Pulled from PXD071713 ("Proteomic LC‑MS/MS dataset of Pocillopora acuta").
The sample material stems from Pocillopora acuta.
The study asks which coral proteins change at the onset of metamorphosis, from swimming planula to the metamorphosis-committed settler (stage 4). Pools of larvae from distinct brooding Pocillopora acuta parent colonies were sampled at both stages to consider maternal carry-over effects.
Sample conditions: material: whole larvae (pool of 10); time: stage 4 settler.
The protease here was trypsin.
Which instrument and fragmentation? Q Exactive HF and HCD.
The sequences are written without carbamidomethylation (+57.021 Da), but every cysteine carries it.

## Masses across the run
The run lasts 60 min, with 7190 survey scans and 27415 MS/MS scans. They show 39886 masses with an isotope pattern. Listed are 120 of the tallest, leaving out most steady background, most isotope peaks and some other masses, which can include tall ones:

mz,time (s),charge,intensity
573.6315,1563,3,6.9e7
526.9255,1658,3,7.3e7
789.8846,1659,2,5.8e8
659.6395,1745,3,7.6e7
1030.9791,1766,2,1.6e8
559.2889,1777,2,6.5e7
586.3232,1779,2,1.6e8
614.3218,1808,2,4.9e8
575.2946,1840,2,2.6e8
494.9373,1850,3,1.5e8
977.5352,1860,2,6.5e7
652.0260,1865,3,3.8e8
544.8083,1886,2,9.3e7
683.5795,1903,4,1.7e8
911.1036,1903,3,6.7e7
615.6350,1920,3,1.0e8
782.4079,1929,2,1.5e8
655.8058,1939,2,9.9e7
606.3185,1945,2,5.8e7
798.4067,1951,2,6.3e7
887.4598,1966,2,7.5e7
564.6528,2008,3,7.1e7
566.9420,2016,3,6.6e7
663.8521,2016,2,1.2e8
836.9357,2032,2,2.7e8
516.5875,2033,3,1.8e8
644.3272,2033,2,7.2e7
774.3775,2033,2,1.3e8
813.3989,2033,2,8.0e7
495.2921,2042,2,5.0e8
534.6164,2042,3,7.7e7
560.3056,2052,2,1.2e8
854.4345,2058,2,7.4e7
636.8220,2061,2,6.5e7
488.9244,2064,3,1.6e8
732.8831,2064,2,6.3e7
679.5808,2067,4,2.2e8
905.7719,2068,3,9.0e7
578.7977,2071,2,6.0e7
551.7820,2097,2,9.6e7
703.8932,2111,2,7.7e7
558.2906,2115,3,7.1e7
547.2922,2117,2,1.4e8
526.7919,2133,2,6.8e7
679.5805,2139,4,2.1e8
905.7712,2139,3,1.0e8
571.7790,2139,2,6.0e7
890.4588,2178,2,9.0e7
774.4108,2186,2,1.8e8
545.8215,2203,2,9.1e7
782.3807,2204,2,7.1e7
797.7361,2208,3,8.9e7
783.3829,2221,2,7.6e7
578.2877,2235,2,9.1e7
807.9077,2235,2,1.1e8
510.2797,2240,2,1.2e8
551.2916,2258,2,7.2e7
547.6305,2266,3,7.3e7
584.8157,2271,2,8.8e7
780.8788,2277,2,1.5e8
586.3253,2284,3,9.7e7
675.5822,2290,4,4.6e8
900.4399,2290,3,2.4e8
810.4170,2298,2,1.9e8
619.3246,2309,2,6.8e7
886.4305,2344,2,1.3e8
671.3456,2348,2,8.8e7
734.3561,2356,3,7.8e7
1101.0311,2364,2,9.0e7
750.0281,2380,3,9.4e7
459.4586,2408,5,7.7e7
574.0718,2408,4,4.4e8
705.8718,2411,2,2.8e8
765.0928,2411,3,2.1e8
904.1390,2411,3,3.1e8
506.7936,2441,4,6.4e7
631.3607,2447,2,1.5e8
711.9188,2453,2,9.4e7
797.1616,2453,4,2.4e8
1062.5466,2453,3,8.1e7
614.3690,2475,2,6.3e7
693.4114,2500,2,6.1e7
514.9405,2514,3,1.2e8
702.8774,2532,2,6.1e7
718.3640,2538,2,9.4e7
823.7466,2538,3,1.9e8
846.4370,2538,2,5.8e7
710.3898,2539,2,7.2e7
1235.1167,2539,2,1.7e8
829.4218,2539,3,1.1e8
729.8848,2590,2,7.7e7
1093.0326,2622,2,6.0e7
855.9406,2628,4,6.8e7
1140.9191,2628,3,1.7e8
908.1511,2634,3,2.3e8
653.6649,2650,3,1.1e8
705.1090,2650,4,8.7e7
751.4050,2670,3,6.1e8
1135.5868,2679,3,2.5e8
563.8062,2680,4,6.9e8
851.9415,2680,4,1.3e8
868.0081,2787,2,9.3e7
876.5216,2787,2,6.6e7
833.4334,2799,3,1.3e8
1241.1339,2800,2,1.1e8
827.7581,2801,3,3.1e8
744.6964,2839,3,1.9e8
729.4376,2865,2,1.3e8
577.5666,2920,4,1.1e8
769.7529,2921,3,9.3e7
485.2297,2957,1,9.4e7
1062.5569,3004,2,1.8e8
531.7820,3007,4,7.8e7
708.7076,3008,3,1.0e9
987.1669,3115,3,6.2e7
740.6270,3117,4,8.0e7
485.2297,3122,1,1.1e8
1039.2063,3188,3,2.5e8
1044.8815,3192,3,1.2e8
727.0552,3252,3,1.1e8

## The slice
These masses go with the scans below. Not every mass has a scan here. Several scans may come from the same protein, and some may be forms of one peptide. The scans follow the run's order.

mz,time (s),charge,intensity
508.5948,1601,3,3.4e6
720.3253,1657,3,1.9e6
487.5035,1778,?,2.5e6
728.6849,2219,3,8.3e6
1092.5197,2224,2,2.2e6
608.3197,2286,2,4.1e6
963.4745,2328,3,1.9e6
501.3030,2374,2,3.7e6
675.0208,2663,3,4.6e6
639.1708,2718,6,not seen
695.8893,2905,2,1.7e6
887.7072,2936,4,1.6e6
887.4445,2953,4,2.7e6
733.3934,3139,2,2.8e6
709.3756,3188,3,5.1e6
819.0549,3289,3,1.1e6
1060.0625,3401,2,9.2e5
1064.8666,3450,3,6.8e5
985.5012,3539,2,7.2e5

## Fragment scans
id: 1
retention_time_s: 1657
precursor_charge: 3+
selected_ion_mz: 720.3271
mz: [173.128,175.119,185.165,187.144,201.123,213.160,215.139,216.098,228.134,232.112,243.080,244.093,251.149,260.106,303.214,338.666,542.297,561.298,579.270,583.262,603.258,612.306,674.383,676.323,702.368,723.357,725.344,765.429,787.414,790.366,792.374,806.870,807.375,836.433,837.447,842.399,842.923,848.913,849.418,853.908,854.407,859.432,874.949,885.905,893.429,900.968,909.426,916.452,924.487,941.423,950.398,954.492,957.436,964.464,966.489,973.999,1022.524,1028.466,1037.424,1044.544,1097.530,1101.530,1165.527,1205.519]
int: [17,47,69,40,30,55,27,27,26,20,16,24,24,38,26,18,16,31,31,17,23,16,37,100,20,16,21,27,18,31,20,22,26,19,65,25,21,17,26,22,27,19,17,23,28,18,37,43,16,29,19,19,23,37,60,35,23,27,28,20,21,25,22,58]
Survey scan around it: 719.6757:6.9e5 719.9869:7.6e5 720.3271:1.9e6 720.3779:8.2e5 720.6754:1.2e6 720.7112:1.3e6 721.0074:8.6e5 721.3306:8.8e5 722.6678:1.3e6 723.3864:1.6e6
Peak identities:
175.119	y1 +R
723.357	y6
957.436	y8 +SM(ox)
1028.466	y9 +A
1165.527	y10 +H
583.262	y10^2
725.344	y13^2 +GNL
806.870	y14^2 +Y
842.399	y15^2 +A
885.905	y16^2 +S
260.106	b2 +VC
893.429	y8-CH4SO
964.464	y9-CH4SO
1101.530	y10-CH4SO
853.908	y16-CH4SO^2
941.423	y17-NH3^2
232.112	a2
807.375	y14^2 M+1
854.407	y16-CH4SO^2 M+1
Putative peptide: VCQSAYGNLHASM(ox)LCAGFR selected as M+1 (0.98)
From: Peptidase S1 domain-containing protein (pdam_00001167, A0A3M6V370, Pocillopora damicornis)

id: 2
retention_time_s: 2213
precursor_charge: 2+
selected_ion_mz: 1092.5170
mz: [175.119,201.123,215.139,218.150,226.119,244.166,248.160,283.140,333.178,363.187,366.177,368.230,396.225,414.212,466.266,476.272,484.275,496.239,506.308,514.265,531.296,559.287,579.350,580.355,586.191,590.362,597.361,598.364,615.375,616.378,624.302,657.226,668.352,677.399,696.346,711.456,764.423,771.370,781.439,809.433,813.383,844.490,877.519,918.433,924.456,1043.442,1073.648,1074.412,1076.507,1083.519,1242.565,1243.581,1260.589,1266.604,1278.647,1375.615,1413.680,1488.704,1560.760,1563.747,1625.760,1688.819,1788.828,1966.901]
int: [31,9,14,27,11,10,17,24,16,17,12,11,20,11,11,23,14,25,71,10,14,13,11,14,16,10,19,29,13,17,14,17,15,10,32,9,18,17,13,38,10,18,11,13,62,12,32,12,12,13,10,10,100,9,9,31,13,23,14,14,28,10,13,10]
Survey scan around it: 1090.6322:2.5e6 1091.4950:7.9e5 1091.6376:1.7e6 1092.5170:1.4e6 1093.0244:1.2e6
Peak identities:
218.150	y2 +AK
333.178	y3 +D
496.239	y4 +Y
624.302	y5 +Q
771.370	y6 +F
918.433	y7 +F
1076.507	y9 +GT
1260.589	y11 +PS
1375.615	y12 +D
1488.704	y13 +L
1625.760	y14 +H
813.383	y14^2
1788.828	y15 +Y
283.140	b3 +GPQ
396.225	b4 +L
559.287	b5 +Y
696.346	b6 +H
809.433	b7 +L
924.456	b8 +D
1266.604	b12
1413.680	b13 +F
1560.760	b14 +F
1688.819	b15 +Q
1966.901	b17 +YD
201.123	y2-NH3
368.230	a4
531.296	a5
668.352	a6
781.439	a7
1083.519	p-H2O^2
226.119	PQ internal
366.177	HLD internal
414.212	LYH internal
Putative peptide: GPQLYHLDPSGTFFQYDAK (0.90)
From: Proteasome subunit alpha type (pdam_00016066, A0A3M6TVJ9, Pocillopora damicornis)

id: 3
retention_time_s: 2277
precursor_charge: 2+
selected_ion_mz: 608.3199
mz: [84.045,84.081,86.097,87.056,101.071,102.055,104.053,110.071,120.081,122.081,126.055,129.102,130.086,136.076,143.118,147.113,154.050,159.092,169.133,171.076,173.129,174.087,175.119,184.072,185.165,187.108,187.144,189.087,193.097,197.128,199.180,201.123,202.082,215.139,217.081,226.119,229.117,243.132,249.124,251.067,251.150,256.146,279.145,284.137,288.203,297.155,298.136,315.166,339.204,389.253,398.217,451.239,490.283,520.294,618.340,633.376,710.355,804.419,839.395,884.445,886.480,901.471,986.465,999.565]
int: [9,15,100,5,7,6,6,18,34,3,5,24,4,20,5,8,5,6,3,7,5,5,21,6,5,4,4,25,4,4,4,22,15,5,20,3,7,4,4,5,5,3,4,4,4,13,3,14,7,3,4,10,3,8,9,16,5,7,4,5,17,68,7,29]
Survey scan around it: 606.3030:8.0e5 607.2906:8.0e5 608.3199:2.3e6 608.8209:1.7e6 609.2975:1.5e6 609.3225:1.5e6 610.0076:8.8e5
Peak identities:
175.119	y1 +R
288.203	y2 +L
490.283	y4 +AM
618.340	y5 +Q
804.419	y6 +W
901.471	y7 +P
451.239	y7^2
202.082	b2 +NS
315.166	b3 +I
884.445	y7-NH3
184.072	b2-H2O
297.155	b3-H2O
87.056	a1
174.087	a2
173.129	SI-CO internal
201.123	SI internal
256.146	PW-CO internal
284.137	PW internal
84.045	immonium Q-NH3
86.097	immonium L/I
101.071	immonium Q
104.053	immonium M
159.092	immonium W
Putative peptide: NSIPWQAMLR (0.99)
From: Peptidase S1 domain-containing protein (pdam_00001167, A0A3M6V370, Pocillopora damicornis)

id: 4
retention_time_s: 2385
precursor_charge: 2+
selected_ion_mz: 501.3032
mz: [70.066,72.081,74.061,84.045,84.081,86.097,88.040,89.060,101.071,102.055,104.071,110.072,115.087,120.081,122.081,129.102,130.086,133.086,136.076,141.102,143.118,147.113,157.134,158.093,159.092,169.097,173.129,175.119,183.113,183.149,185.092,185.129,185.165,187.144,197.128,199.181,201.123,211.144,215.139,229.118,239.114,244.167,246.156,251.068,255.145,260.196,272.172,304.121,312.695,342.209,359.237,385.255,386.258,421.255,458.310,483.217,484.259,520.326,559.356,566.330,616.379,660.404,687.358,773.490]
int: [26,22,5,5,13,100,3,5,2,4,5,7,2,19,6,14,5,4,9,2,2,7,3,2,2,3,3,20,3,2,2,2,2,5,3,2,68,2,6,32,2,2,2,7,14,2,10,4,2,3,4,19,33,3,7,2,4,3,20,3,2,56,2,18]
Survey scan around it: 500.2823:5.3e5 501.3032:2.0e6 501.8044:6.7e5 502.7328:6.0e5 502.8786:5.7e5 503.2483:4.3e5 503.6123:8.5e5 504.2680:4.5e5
Peak identities:
175.119	y1 +R
246.156	y2 +A
359.237	y3 +L
458.310	y4 +V
559.356	y5 +T
660.404	y6 +T
773.490	y7 +I
229.118	b2 +DL
158.093	y1-NH3
88.040	a1
201.123	a2
157.134	LA-CO internal
185.129	LA internal
187.144	IT-CO internal
197.128	IT-H2O internal
215.139	IT internal
72.081	immonium V
74.061	immonium T
86.097	immonium L/I
Putative peptide: DLITTVLAR (0.99)
From: AP complex subunit sigma (pdam_00001275, A0A3M6TL66, Pocillopora damicornis)

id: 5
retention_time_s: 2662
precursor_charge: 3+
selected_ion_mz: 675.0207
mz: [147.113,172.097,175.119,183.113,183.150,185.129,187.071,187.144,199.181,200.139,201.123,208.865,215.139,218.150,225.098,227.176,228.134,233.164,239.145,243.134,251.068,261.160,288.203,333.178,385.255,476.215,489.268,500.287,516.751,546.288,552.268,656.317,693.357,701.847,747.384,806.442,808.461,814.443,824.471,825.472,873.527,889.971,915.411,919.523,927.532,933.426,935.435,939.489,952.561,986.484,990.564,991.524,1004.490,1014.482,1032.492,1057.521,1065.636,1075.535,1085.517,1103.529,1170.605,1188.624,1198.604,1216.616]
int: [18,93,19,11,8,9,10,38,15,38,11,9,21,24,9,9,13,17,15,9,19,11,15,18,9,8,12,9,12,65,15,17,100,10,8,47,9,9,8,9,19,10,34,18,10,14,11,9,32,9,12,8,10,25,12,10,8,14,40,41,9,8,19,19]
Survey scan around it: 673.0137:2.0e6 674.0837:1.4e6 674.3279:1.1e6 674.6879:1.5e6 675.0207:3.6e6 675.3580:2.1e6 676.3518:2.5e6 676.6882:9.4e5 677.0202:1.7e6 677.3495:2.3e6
Peak identities:
147.113	y1 +K
218.150	y2 +A
333.178	y3 +D
489.268	y5 +GV
546.288	y6 +G
693.357	y7 +F
806.442	y8 +L
919.523	y9 +L
990.564	y10 +A
187.071	b2 +EG
933.426	b9
1032.492	b10 +V
516.751	b10^2
1103.529	b11 +A
552.268	b11^2
1216.616	b12 +L
200.139	y2-H2O
201.123	y2-NH3
915.411	b9-H2O
1014.482	b10-H2O
1085.517	b11-H2O
1198.604	b12-H2O
1075.535	a11
1188.624	a12
185.129	AL internal
199.181	LL-CO internal
227.176	LL internal
228.134	GVA internal
233.164	LF-CO internal
261.160	LF internal
Putative peptide: EGAMSRPFGVALLFGGVDAK selected as M+1 (0.99)
From: Proteasome subunit alpha type (pdam_00016066, A0A3M6TVJ9, Pocillopora damicornis)

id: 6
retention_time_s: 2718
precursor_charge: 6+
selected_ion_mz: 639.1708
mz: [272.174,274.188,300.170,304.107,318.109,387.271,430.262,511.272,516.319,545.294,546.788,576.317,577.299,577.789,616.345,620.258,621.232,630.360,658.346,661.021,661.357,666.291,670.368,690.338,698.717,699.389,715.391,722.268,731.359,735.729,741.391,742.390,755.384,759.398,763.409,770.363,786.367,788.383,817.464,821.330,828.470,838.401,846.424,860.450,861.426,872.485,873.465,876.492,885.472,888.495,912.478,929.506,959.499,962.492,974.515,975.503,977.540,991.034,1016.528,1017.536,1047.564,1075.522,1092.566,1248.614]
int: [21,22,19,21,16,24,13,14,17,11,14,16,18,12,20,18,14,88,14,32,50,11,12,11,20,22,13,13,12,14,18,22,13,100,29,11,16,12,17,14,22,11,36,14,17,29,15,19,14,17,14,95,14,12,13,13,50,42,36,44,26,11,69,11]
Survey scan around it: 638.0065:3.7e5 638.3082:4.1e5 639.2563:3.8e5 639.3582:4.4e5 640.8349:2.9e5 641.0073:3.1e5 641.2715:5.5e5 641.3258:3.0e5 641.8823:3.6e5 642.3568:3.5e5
Peak identities:
511.272	y5
658.346	y6 +F
759.398	y7 +T
846.424	y8 +S
959.499	y9 +L
1016.528	y10 +G
577.299	y11^2 +H
991.034	y19^2
661.021	y19^3
1047.564	y20^2 +L
698.717	y20^3
741.391	y21^3 +Q
300.170	y3-NH3
576.317	PIHID internal
661.357	y19^3 M+1
1017.536	y10 M+1
Putative peptide: LSGDLNPIHIDPDFAQLGGFSRPILHGLSTFGHAAR selected as M+3 (0.80); or LSGDLN(deam)PIHIDPDFAQLGGFSRPILHGLSTFGHAAR selected as M+2 (0.05)
From: Peroxisomal multifunctional enzyme type 2 (pdam_00000403, A0A3M6UJG1, Pocillopora damicornis)

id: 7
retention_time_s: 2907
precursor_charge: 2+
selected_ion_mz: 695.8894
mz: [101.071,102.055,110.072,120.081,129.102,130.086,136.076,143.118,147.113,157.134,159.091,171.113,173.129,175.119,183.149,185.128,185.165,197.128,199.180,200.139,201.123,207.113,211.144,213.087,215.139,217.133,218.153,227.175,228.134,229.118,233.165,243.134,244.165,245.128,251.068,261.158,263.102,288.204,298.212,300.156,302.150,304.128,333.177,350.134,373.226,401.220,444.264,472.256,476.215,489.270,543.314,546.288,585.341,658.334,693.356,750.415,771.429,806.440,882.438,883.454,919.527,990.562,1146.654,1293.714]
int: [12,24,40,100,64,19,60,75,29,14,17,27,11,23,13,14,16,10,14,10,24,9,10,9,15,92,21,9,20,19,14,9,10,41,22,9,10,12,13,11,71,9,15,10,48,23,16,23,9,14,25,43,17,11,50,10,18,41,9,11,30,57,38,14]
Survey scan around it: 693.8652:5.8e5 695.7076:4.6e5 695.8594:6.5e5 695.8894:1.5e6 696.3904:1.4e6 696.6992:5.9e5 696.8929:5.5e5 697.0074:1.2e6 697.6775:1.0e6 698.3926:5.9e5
Peak identities:
147.113	y1 +K
218.153	y2 +A
333.177	y3 +D
489.270	y5 +GV
546.288	y6 +G
693.356	y7 +F
806.440	y8 +L
919.527	y9 +L
990.562	y10 +A
1146.654	y12 +GV
1293.714	y13 +F
245.128	b2 +PF
302.150	b3 +G
401.220	b4 +V
472.256	b5 +A
585.341	b6 +L
129.102	y1-H2O
130.086	y1-NH3
200.139	y2-H2O
201.123	y2-NH3
217.133	a2
373.226	a4
444.264	a5
143.118	VA-CO internal
157.134	AL-CO internal
171.113	VA internal
185.128	AL internal
199.180	LL-CO internal
227.175	LL internal
228.134	GVA internal
233.165	LF-CO internal
261.158	LF internal
298.212	ALL internal
120.081	immonium F
Putative peptide: PFGVALLFGGVDAK (0.99)
From: Proteasome subunit alpha type (pdam_00016066, A0A3M6TVJ9, Pocillopora damicornis)

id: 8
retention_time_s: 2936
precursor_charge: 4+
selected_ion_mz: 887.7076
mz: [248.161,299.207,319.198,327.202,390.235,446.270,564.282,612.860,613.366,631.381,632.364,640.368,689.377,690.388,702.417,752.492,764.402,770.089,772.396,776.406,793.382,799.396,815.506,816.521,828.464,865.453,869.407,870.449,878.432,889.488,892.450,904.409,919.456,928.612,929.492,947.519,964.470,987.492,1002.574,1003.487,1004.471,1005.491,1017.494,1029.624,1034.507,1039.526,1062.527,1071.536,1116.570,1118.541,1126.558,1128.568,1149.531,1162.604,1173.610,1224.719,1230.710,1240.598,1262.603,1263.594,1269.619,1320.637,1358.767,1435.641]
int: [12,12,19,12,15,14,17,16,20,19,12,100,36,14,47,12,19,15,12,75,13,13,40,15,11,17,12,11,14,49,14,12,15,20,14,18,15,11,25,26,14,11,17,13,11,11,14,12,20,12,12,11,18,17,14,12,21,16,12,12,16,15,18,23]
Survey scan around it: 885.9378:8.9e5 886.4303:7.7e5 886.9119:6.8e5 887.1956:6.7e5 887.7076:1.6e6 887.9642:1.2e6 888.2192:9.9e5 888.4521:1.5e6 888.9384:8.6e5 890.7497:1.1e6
Peak identities:
446.270	y4
689.377	y6 +GW
776.406	y7 +S
889.488	y8 +I
1002.574	y9 +L
1162.604	y10 +C
327.202	b4
1263.594	b23-NH3^2
299.207	a4
Putative peptide: GVGLVCLGDDIHHLPLDDLTNQCLISGWGTLR selected as M+3 (0.50); or GVGLVCLGDDIHHLPLDDLTN(deam)QCLISGWGTLR selected as M+2 (0.10)
From: Peptidase S1 domain-containing protein (pdam_00001167, A0A3M6V370, Pocillopora damicornis), if the peptide is right

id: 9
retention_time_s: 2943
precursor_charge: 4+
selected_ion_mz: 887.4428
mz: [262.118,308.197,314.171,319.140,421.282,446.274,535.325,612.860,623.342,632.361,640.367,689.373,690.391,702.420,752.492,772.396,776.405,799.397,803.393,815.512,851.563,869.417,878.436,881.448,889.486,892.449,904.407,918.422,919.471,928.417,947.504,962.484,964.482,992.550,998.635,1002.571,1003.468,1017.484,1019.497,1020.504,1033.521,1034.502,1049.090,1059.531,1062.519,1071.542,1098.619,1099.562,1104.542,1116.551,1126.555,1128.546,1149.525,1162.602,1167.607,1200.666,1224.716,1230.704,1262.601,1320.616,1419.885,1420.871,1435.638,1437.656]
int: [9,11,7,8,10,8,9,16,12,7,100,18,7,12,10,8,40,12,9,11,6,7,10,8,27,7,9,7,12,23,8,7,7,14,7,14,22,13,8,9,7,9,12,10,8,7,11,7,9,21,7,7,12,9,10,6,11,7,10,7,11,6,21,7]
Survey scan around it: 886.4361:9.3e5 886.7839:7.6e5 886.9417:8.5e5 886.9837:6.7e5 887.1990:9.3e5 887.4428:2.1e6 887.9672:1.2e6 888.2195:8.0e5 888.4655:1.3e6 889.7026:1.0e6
Peak identities:
446.274	y4
632.361	y5 +W
689.373	y6 +G
776.405	y7 +S
889.486	y8 +I
1002.571	y9 +L
1162.602	y10 +C
892.449	y23^3
1099.562	b11
1020.504	b19^2
1128.546	b21^2 +TN(deam)
1320.616	b24-NH3^2
Putative peptide: GVGLVCLGDDIHHLPLDDLTN(deam)QCLISGWGTLR selected as M+1 (0.75); or GVGLVCLGDDIHHLPLDDLTNQCLISGWGTLR selected as M+2 (0.05); or GVGLVCLGDDIHHLPLDDLTNQ(deam)CLISGWGTLR selected as M+1 (0.05)
From: Peptidase S1 domain-containing protein (pdam_00001167, A0A3M6V370, Pocillopora damicornis)

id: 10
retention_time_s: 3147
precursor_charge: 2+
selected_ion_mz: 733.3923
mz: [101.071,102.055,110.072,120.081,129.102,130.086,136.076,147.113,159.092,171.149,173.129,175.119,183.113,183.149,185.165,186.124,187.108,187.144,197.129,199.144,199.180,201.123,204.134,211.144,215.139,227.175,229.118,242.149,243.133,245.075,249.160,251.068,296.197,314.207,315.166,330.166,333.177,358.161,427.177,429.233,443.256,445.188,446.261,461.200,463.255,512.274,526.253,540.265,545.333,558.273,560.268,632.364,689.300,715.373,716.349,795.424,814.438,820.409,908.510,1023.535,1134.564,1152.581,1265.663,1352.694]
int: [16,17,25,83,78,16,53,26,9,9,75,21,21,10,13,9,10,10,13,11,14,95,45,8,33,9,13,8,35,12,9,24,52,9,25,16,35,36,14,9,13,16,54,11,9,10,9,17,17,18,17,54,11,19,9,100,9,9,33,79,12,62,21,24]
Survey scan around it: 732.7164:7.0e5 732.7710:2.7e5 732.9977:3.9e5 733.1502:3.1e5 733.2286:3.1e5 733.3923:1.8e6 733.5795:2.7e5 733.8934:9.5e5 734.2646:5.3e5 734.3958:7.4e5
Peak identities:
147.113	y1 +K
204.134	y2 +G
333.177	y3 +E
446.261	y4 +L
545.333	y5 +V
632.364	y6 +S
795.424	y7 +Y
908.510	y8 +I
1023.535	y9 +D
512.274	y9^2
1152.581	y10 +E
1265.663	y11 +L
1352.694	y12 +S
201.123	b2 +LS
314.207	b3 +L
558.273	b5 +ED
129.102	y1-H2O
130.086	y1-NH3
186.124	y2-H2O
187.108	y2-NH3
315.166	y3-H2O
429.233	y4-NH3
1134.564	y10-H2O
183.113	b2-H2O
296.197	b3-H2O
540.265	b5-H2O
173.129	a2
215.139	LE-CO internal
229.118	DI internal
243.133	LE internal
245.075	ED internal
330.166	SLE internal
358.161	LED internal
463.255	IYSV internal
102.055	immonium E
136.076	immonium Y
Putative peptide: LSLEDIYSVLEGK (0.99)
From: Choline/carnitine acyltransferase domain-containing protein (PMEA_00027946, A0AAU9XQX1, Pocillopora meandrina)

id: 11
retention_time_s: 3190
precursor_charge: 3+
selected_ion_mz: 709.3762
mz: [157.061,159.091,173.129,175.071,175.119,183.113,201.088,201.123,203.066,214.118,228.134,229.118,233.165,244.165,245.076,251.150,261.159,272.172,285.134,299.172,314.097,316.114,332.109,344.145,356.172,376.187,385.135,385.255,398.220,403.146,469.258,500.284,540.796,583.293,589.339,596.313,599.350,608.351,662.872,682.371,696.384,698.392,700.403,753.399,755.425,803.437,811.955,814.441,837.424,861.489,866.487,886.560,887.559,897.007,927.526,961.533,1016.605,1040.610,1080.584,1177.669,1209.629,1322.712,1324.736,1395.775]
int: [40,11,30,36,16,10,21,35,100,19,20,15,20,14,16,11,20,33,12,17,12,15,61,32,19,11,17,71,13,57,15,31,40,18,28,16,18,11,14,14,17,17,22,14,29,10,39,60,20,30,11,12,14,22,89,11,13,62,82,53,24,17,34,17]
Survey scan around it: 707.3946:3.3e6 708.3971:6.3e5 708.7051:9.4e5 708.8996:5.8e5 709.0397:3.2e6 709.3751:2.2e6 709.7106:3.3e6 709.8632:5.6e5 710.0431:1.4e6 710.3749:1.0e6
Peak identities:
244.165	y2 +PK
608.351	y5 +HLN
755.425	y6 +F
1080.584	y9 +PDI
540.796	y9^2
1209.629	y10 +E
1322.712	y11 +L
201.123	b2 +LS
596.313	y10-H2O^2
183.113	b2-H2O
173.129	a2
Putative peptide: LSLDDLFLEPDIFHLNPK (0.90)
From: Choline/carnitine acyltransferase domain-containing protein (PMEA_00027946, A0AAU9XQX1, Pocillopora meandrina)
Apparently also in the isolation window: SDEAVNLAFHILNTVDIPR/3 at m/z 708.71, with y1 175.119, b2 203.066, y2 272.172, b3 332.109, y3 385.255, b4 403.146, y4 500.284, y5 599.350, y6 700.403, y7 814.441, y8 927.526, y9 1040.610, y10 1177.669, y11 1324.736, y12 1395.775

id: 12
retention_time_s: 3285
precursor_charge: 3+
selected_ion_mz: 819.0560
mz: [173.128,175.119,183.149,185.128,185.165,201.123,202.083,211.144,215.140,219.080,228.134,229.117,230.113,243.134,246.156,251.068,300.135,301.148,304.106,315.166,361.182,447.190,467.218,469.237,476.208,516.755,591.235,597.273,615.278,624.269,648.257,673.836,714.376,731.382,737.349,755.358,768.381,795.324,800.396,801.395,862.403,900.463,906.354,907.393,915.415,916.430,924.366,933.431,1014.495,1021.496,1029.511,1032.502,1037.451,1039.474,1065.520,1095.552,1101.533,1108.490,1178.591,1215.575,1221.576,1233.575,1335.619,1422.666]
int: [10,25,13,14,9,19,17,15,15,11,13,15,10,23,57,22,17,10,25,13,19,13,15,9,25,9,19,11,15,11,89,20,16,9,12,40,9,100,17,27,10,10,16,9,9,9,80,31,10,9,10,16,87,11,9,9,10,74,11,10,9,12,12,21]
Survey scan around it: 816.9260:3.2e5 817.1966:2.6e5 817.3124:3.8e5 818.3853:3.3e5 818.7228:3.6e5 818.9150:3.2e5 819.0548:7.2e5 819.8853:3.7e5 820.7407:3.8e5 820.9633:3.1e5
Peak identities:
175.119	y1 +R
246.156	y2 +A
361.182	y3 +D
476.208	y4 +D
591.235	y5 +D
648.257	y6 +G
795.324	y7 +F
924.366	y8 +E
1037.451	y9 +L
1108.490	y10 +A
1221.576	y11 +L
1335.619	y12 +N
219.080	b2 +MS
447.190	b4 +VE
862.403	b8
933.431	b9 +A
1032.502	b10 +V
1233.575	b12 +SN
906.354	y8-H2O
300.135	b3-H2O
615.278	b6-H2O
915.415	b9-H2O
1014.495	b10-H2O
1101.533	b11-H2O
1215.575	b12-H2O
173.128	VT-CO internal
185.128	LA internal
201.123	VT internal
202.083	SN internal
215.140	LE-CO internal
228.134	NL internal
229.117	VE internal
230.113	TQ internal
243.134	LE internal
301.148	TQA internal
315.166	SNL internal
Putative peptide: MSVESVTQAVSNLALEFGDDDAR selected as M+1 (0.99)
From: Proteasome subunit alpha type (pdam_00016066, A0A3M6TVJ9, Pocillopora damicornis)

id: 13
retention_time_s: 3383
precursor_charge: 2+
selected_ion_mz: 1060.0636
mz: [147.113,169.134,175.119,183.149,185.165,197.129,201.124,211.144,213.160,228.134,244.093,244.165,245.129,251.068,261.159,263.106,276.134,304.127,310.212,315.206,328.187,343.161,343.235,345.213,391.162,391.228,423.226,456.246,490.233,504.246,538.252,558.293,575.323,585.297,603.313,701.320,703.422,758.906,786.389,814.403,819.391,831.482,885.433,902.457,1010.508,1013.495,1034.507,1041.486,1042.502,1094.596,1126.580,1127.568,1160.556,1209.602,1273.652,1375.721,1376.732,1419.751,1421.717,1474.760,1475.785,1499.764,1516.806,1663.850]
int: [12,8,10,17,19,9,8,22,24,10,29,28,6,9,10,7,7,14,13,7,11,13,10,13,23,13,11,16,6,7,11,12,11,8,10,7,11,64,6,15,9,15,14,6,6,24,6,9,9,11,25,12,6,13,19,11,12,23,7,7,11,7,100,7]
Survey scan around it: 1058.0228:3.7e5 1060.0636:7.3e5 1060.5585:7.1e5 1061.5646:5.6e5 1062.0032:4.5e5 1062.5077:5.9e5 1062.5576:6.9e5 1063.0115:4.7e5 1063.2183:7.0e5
Peak identities:
147.113	y1 +K
244.165	y2 +P
703.422	y6
1094.596	y9 +DYI
1209.602	y10 +D
1419.751	y12 +PI
1516.806	y13 +P
758.906	y13^2
213.160	b2 +LV
328.187	b3 +D
456.246	b4 +Q
603.313	b5 +F
1499.764	y13-NH3
585.297	b5-H2O
185.165	a2
575.323	a5
183.149	PI-CO internal
211.144	PI internal
244.093	DQ internal
245.129	FP internal
261.159	IF internal
276.134	QF internal
343.161	VDQ internal
391.162	DQF internal
423.226	PPID internal
490.233	VDQF internal
538.252	PPIDD internal
Putative peptide: LVDQFPPIDDYIAQIFPK (0.99)
From: Telomeric repeat-binding factor 2-interacting protein 1 (pdam_00001654, A0A3M6UPL8, Pocillopora damicornis)

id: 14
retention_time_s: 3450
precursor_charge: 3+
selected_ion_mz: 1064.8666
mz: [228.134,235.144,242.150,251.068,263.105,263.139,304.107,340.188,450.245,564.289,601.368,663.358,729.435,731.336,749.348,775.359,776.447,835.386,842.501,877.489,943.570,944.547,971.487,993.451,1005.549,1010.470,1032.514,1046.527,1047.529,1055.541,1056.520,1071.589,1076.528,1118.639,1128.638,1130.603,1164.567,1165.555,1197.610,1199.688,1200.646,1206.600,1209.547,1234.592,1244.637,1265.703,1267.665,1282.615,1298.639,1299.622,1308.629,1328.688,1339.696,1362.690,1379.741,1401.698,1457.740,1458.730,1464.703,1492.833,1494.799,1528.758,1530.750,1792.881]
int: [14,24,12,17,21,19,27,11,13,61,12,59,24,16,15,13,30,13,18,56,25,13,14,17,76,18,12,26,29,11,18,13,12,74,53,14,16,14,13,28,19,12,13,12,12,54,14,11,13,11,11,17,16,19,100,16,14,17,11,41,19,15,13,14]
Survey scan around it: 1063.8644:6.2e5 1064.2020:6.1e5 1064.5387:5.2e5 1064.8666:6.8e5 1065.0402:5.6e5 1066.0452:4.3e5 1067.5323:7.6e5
Peak identities:
601.368	y5
729.435	y6 +Q
842.501	y7 +L
943.570	y8 +T
1128.638	y10 +GQ
1199.688	y11 +A
1457.740	y13 +EE
263.139	b2 +YV
1209.547	b11
1165.555	b22-H2O^2
235.144	a2
Putative peptide: YVASDAEDEKTPLELAEEAGQTLQAELLR selected as M+3 (0.90)
From: Uncharacterized protein (pdam_00011946, A0A3M6U098, Pocillopora damicornis)

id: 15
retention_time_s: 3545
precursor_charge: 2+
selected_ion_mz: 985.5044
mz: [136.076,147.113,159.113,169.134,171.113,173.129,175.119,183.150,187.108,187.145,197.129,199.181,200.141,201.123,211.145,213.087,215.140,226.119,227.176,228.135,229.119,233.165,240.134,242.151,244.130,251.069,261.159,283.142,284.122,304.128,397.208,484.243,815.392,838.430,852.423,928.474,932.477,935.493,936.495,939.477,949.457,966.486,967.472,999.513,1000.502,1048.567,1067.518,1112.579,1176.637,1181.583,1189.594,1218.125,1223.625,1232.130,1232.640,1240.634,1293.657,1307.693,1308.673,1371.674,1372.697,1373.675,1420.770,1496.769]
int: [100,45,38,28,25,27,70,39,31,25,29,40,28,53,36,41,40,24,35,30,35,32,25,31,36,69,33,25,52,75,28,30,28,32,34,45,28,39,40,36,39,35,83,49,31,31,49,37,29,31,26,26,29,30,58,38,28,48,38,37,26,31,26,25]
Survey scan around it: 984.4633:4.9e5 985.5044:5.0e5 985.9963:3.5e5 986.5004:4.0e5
Peak identities:
175.119	y1 +R
815.392	y6
928.474	y7 +I
999.513	y8 +A
1112.579	y9 +L
1240.634	y10 +Q
1371.674	y11 +M
201.123	b2 +LS
484.243	b5 +PDA
1223.625	y10-NH3
1307.693	y11-CH4SO
1420.770	y12-CH4SO
173.129	a2
Putative peptide: LSPDAIMQLAIQM(ox)AFFR selected as M+2 (0.99)
From: Choline/carnitine acyltransferase domain-containing protein (PMEA_00027946, A0AAU9XQX1, Pocillopora meandrina)

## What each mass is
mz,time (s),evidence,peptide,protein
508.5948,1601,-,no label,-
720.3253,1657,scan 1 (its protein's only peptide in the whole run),VCQSAYGNLHASM(ox)LCAGFR selected as M+1,Peptidase S1 domain-containing protein (A0A3M6V370) (rests on one peptide)
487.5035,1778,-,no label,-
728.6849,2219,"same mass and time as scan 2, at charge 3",GPQLYHLDPSGTFFQYDAK,Proteasome subunit alpha type (A0A3M6TVJ9)
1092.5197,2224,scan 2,GPQLYHLDPSGTFFQYDAK,Proteasome subunit alpha type (A0A3M6TVJ9)
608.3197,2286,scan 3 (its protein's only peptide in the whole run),NSIPWQAMLR,Peptidase S1 domain-containing protein (A0A3M6V370) (rests on one peptide)
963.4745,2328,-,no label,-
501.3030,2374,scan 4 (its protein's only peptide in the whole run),DLITTVLAR,AP complex subunit sigma (A0A3M6TL66) (rests on one peptide)
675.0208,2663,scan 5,EGAMSRPFGVALLFGGVDAK selected as M+1,Proteasome subunit alpha type (A0A3M6TVJ9)
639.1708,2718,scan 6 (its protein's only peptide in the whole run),LSGDLNPIHIDPDFAQLGGFSRPILHGLSTFGHAAR selected as M+3 (uncertain),Peroxisomal multifunctional enzyme type 2 (A0A3M6UJG1) (rests on one peptide)
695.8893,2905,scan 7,PFGVALLFGGVDAK,Proteasome subunit alpha type (A0A3M6TVJ9)
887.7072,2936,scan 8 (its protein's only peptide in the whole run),GVGLVCLGDDIHHLPLDDLTNQCLISGWGTLR selected as M+3 (only a guess),"Peptidase S1 domain-containing protein (A0A3M6V370), if the peptide is right (rests on one peptide)"
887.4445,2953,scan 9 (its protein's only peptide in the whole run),GVGLVCLGDDIHHLPLDDLTN(deam)QCLISGWGTLR selected as M+1 (uncertain),Peptidase S1 domain-containing protein (A0A3M6V370) (rests on one peptide)
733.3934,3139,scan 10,LSLEDIYSVLEGK,Choline/carnitine acyltransferase domain-containing protein (A0AAU9XQX1)
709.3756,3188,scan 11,LSLDDLFLEPDIFHLNPK,Choline/carnitine acyltransferase domain-containing protein (A0AAU9XQX1)
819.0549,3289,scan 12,MSVESVTQAVSNLALEFGDDDAR selected as M+1,Proteasome subunit alpha type (A0A3M6TVJ9)
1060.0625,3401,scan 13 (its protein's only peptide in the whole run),LVDQFPPIDDYIAQIFPK,Telomeric repeat-binding factor 2-interacting protein 1 (A0A3M6UPL8) (rests on one peptide)
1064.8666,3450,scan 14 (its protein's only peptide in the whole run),YVASDAEDEKTPLELAEEAGQTLQAELLR selected as M+3,Uncharacterized protein (A0A3M6U098) (rests on one peptide)
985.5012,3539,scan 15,LSPDAIMQLAIQM(ox)AFFR selected as M+2,Choline/carnitine acyltransferase domain-containing protein (A0AAU9XQX1)

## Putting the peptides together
- Scans 1, 3 and 9: 3 peptides of Peptidase S1 domain-containing protein (pdam_00001167, A0A3M6V370, Pocillopora damicornis). These scans cover residues 85-94, 180-211 and 232-250 of its 310 residues. Scan 8 may belong here too.
- Scans 2, 5, 7 and 12: 4 peptides of Proteasome subunit alpha type (pdam_00016066, A0A3M6TVJ9, Pocillopora damicornis). These scans cover residues 107-168 of its 242 residues.
- Scans 10, 11 and 15: 3 peptides of Choline/carnitine acyltransferase domain-containing protein (PMEA_00027946, A0AAU9XQX1, Pocillopora meandrina). These scans cover residues 181-198, 478-494 and 658-670 of its 674 residues.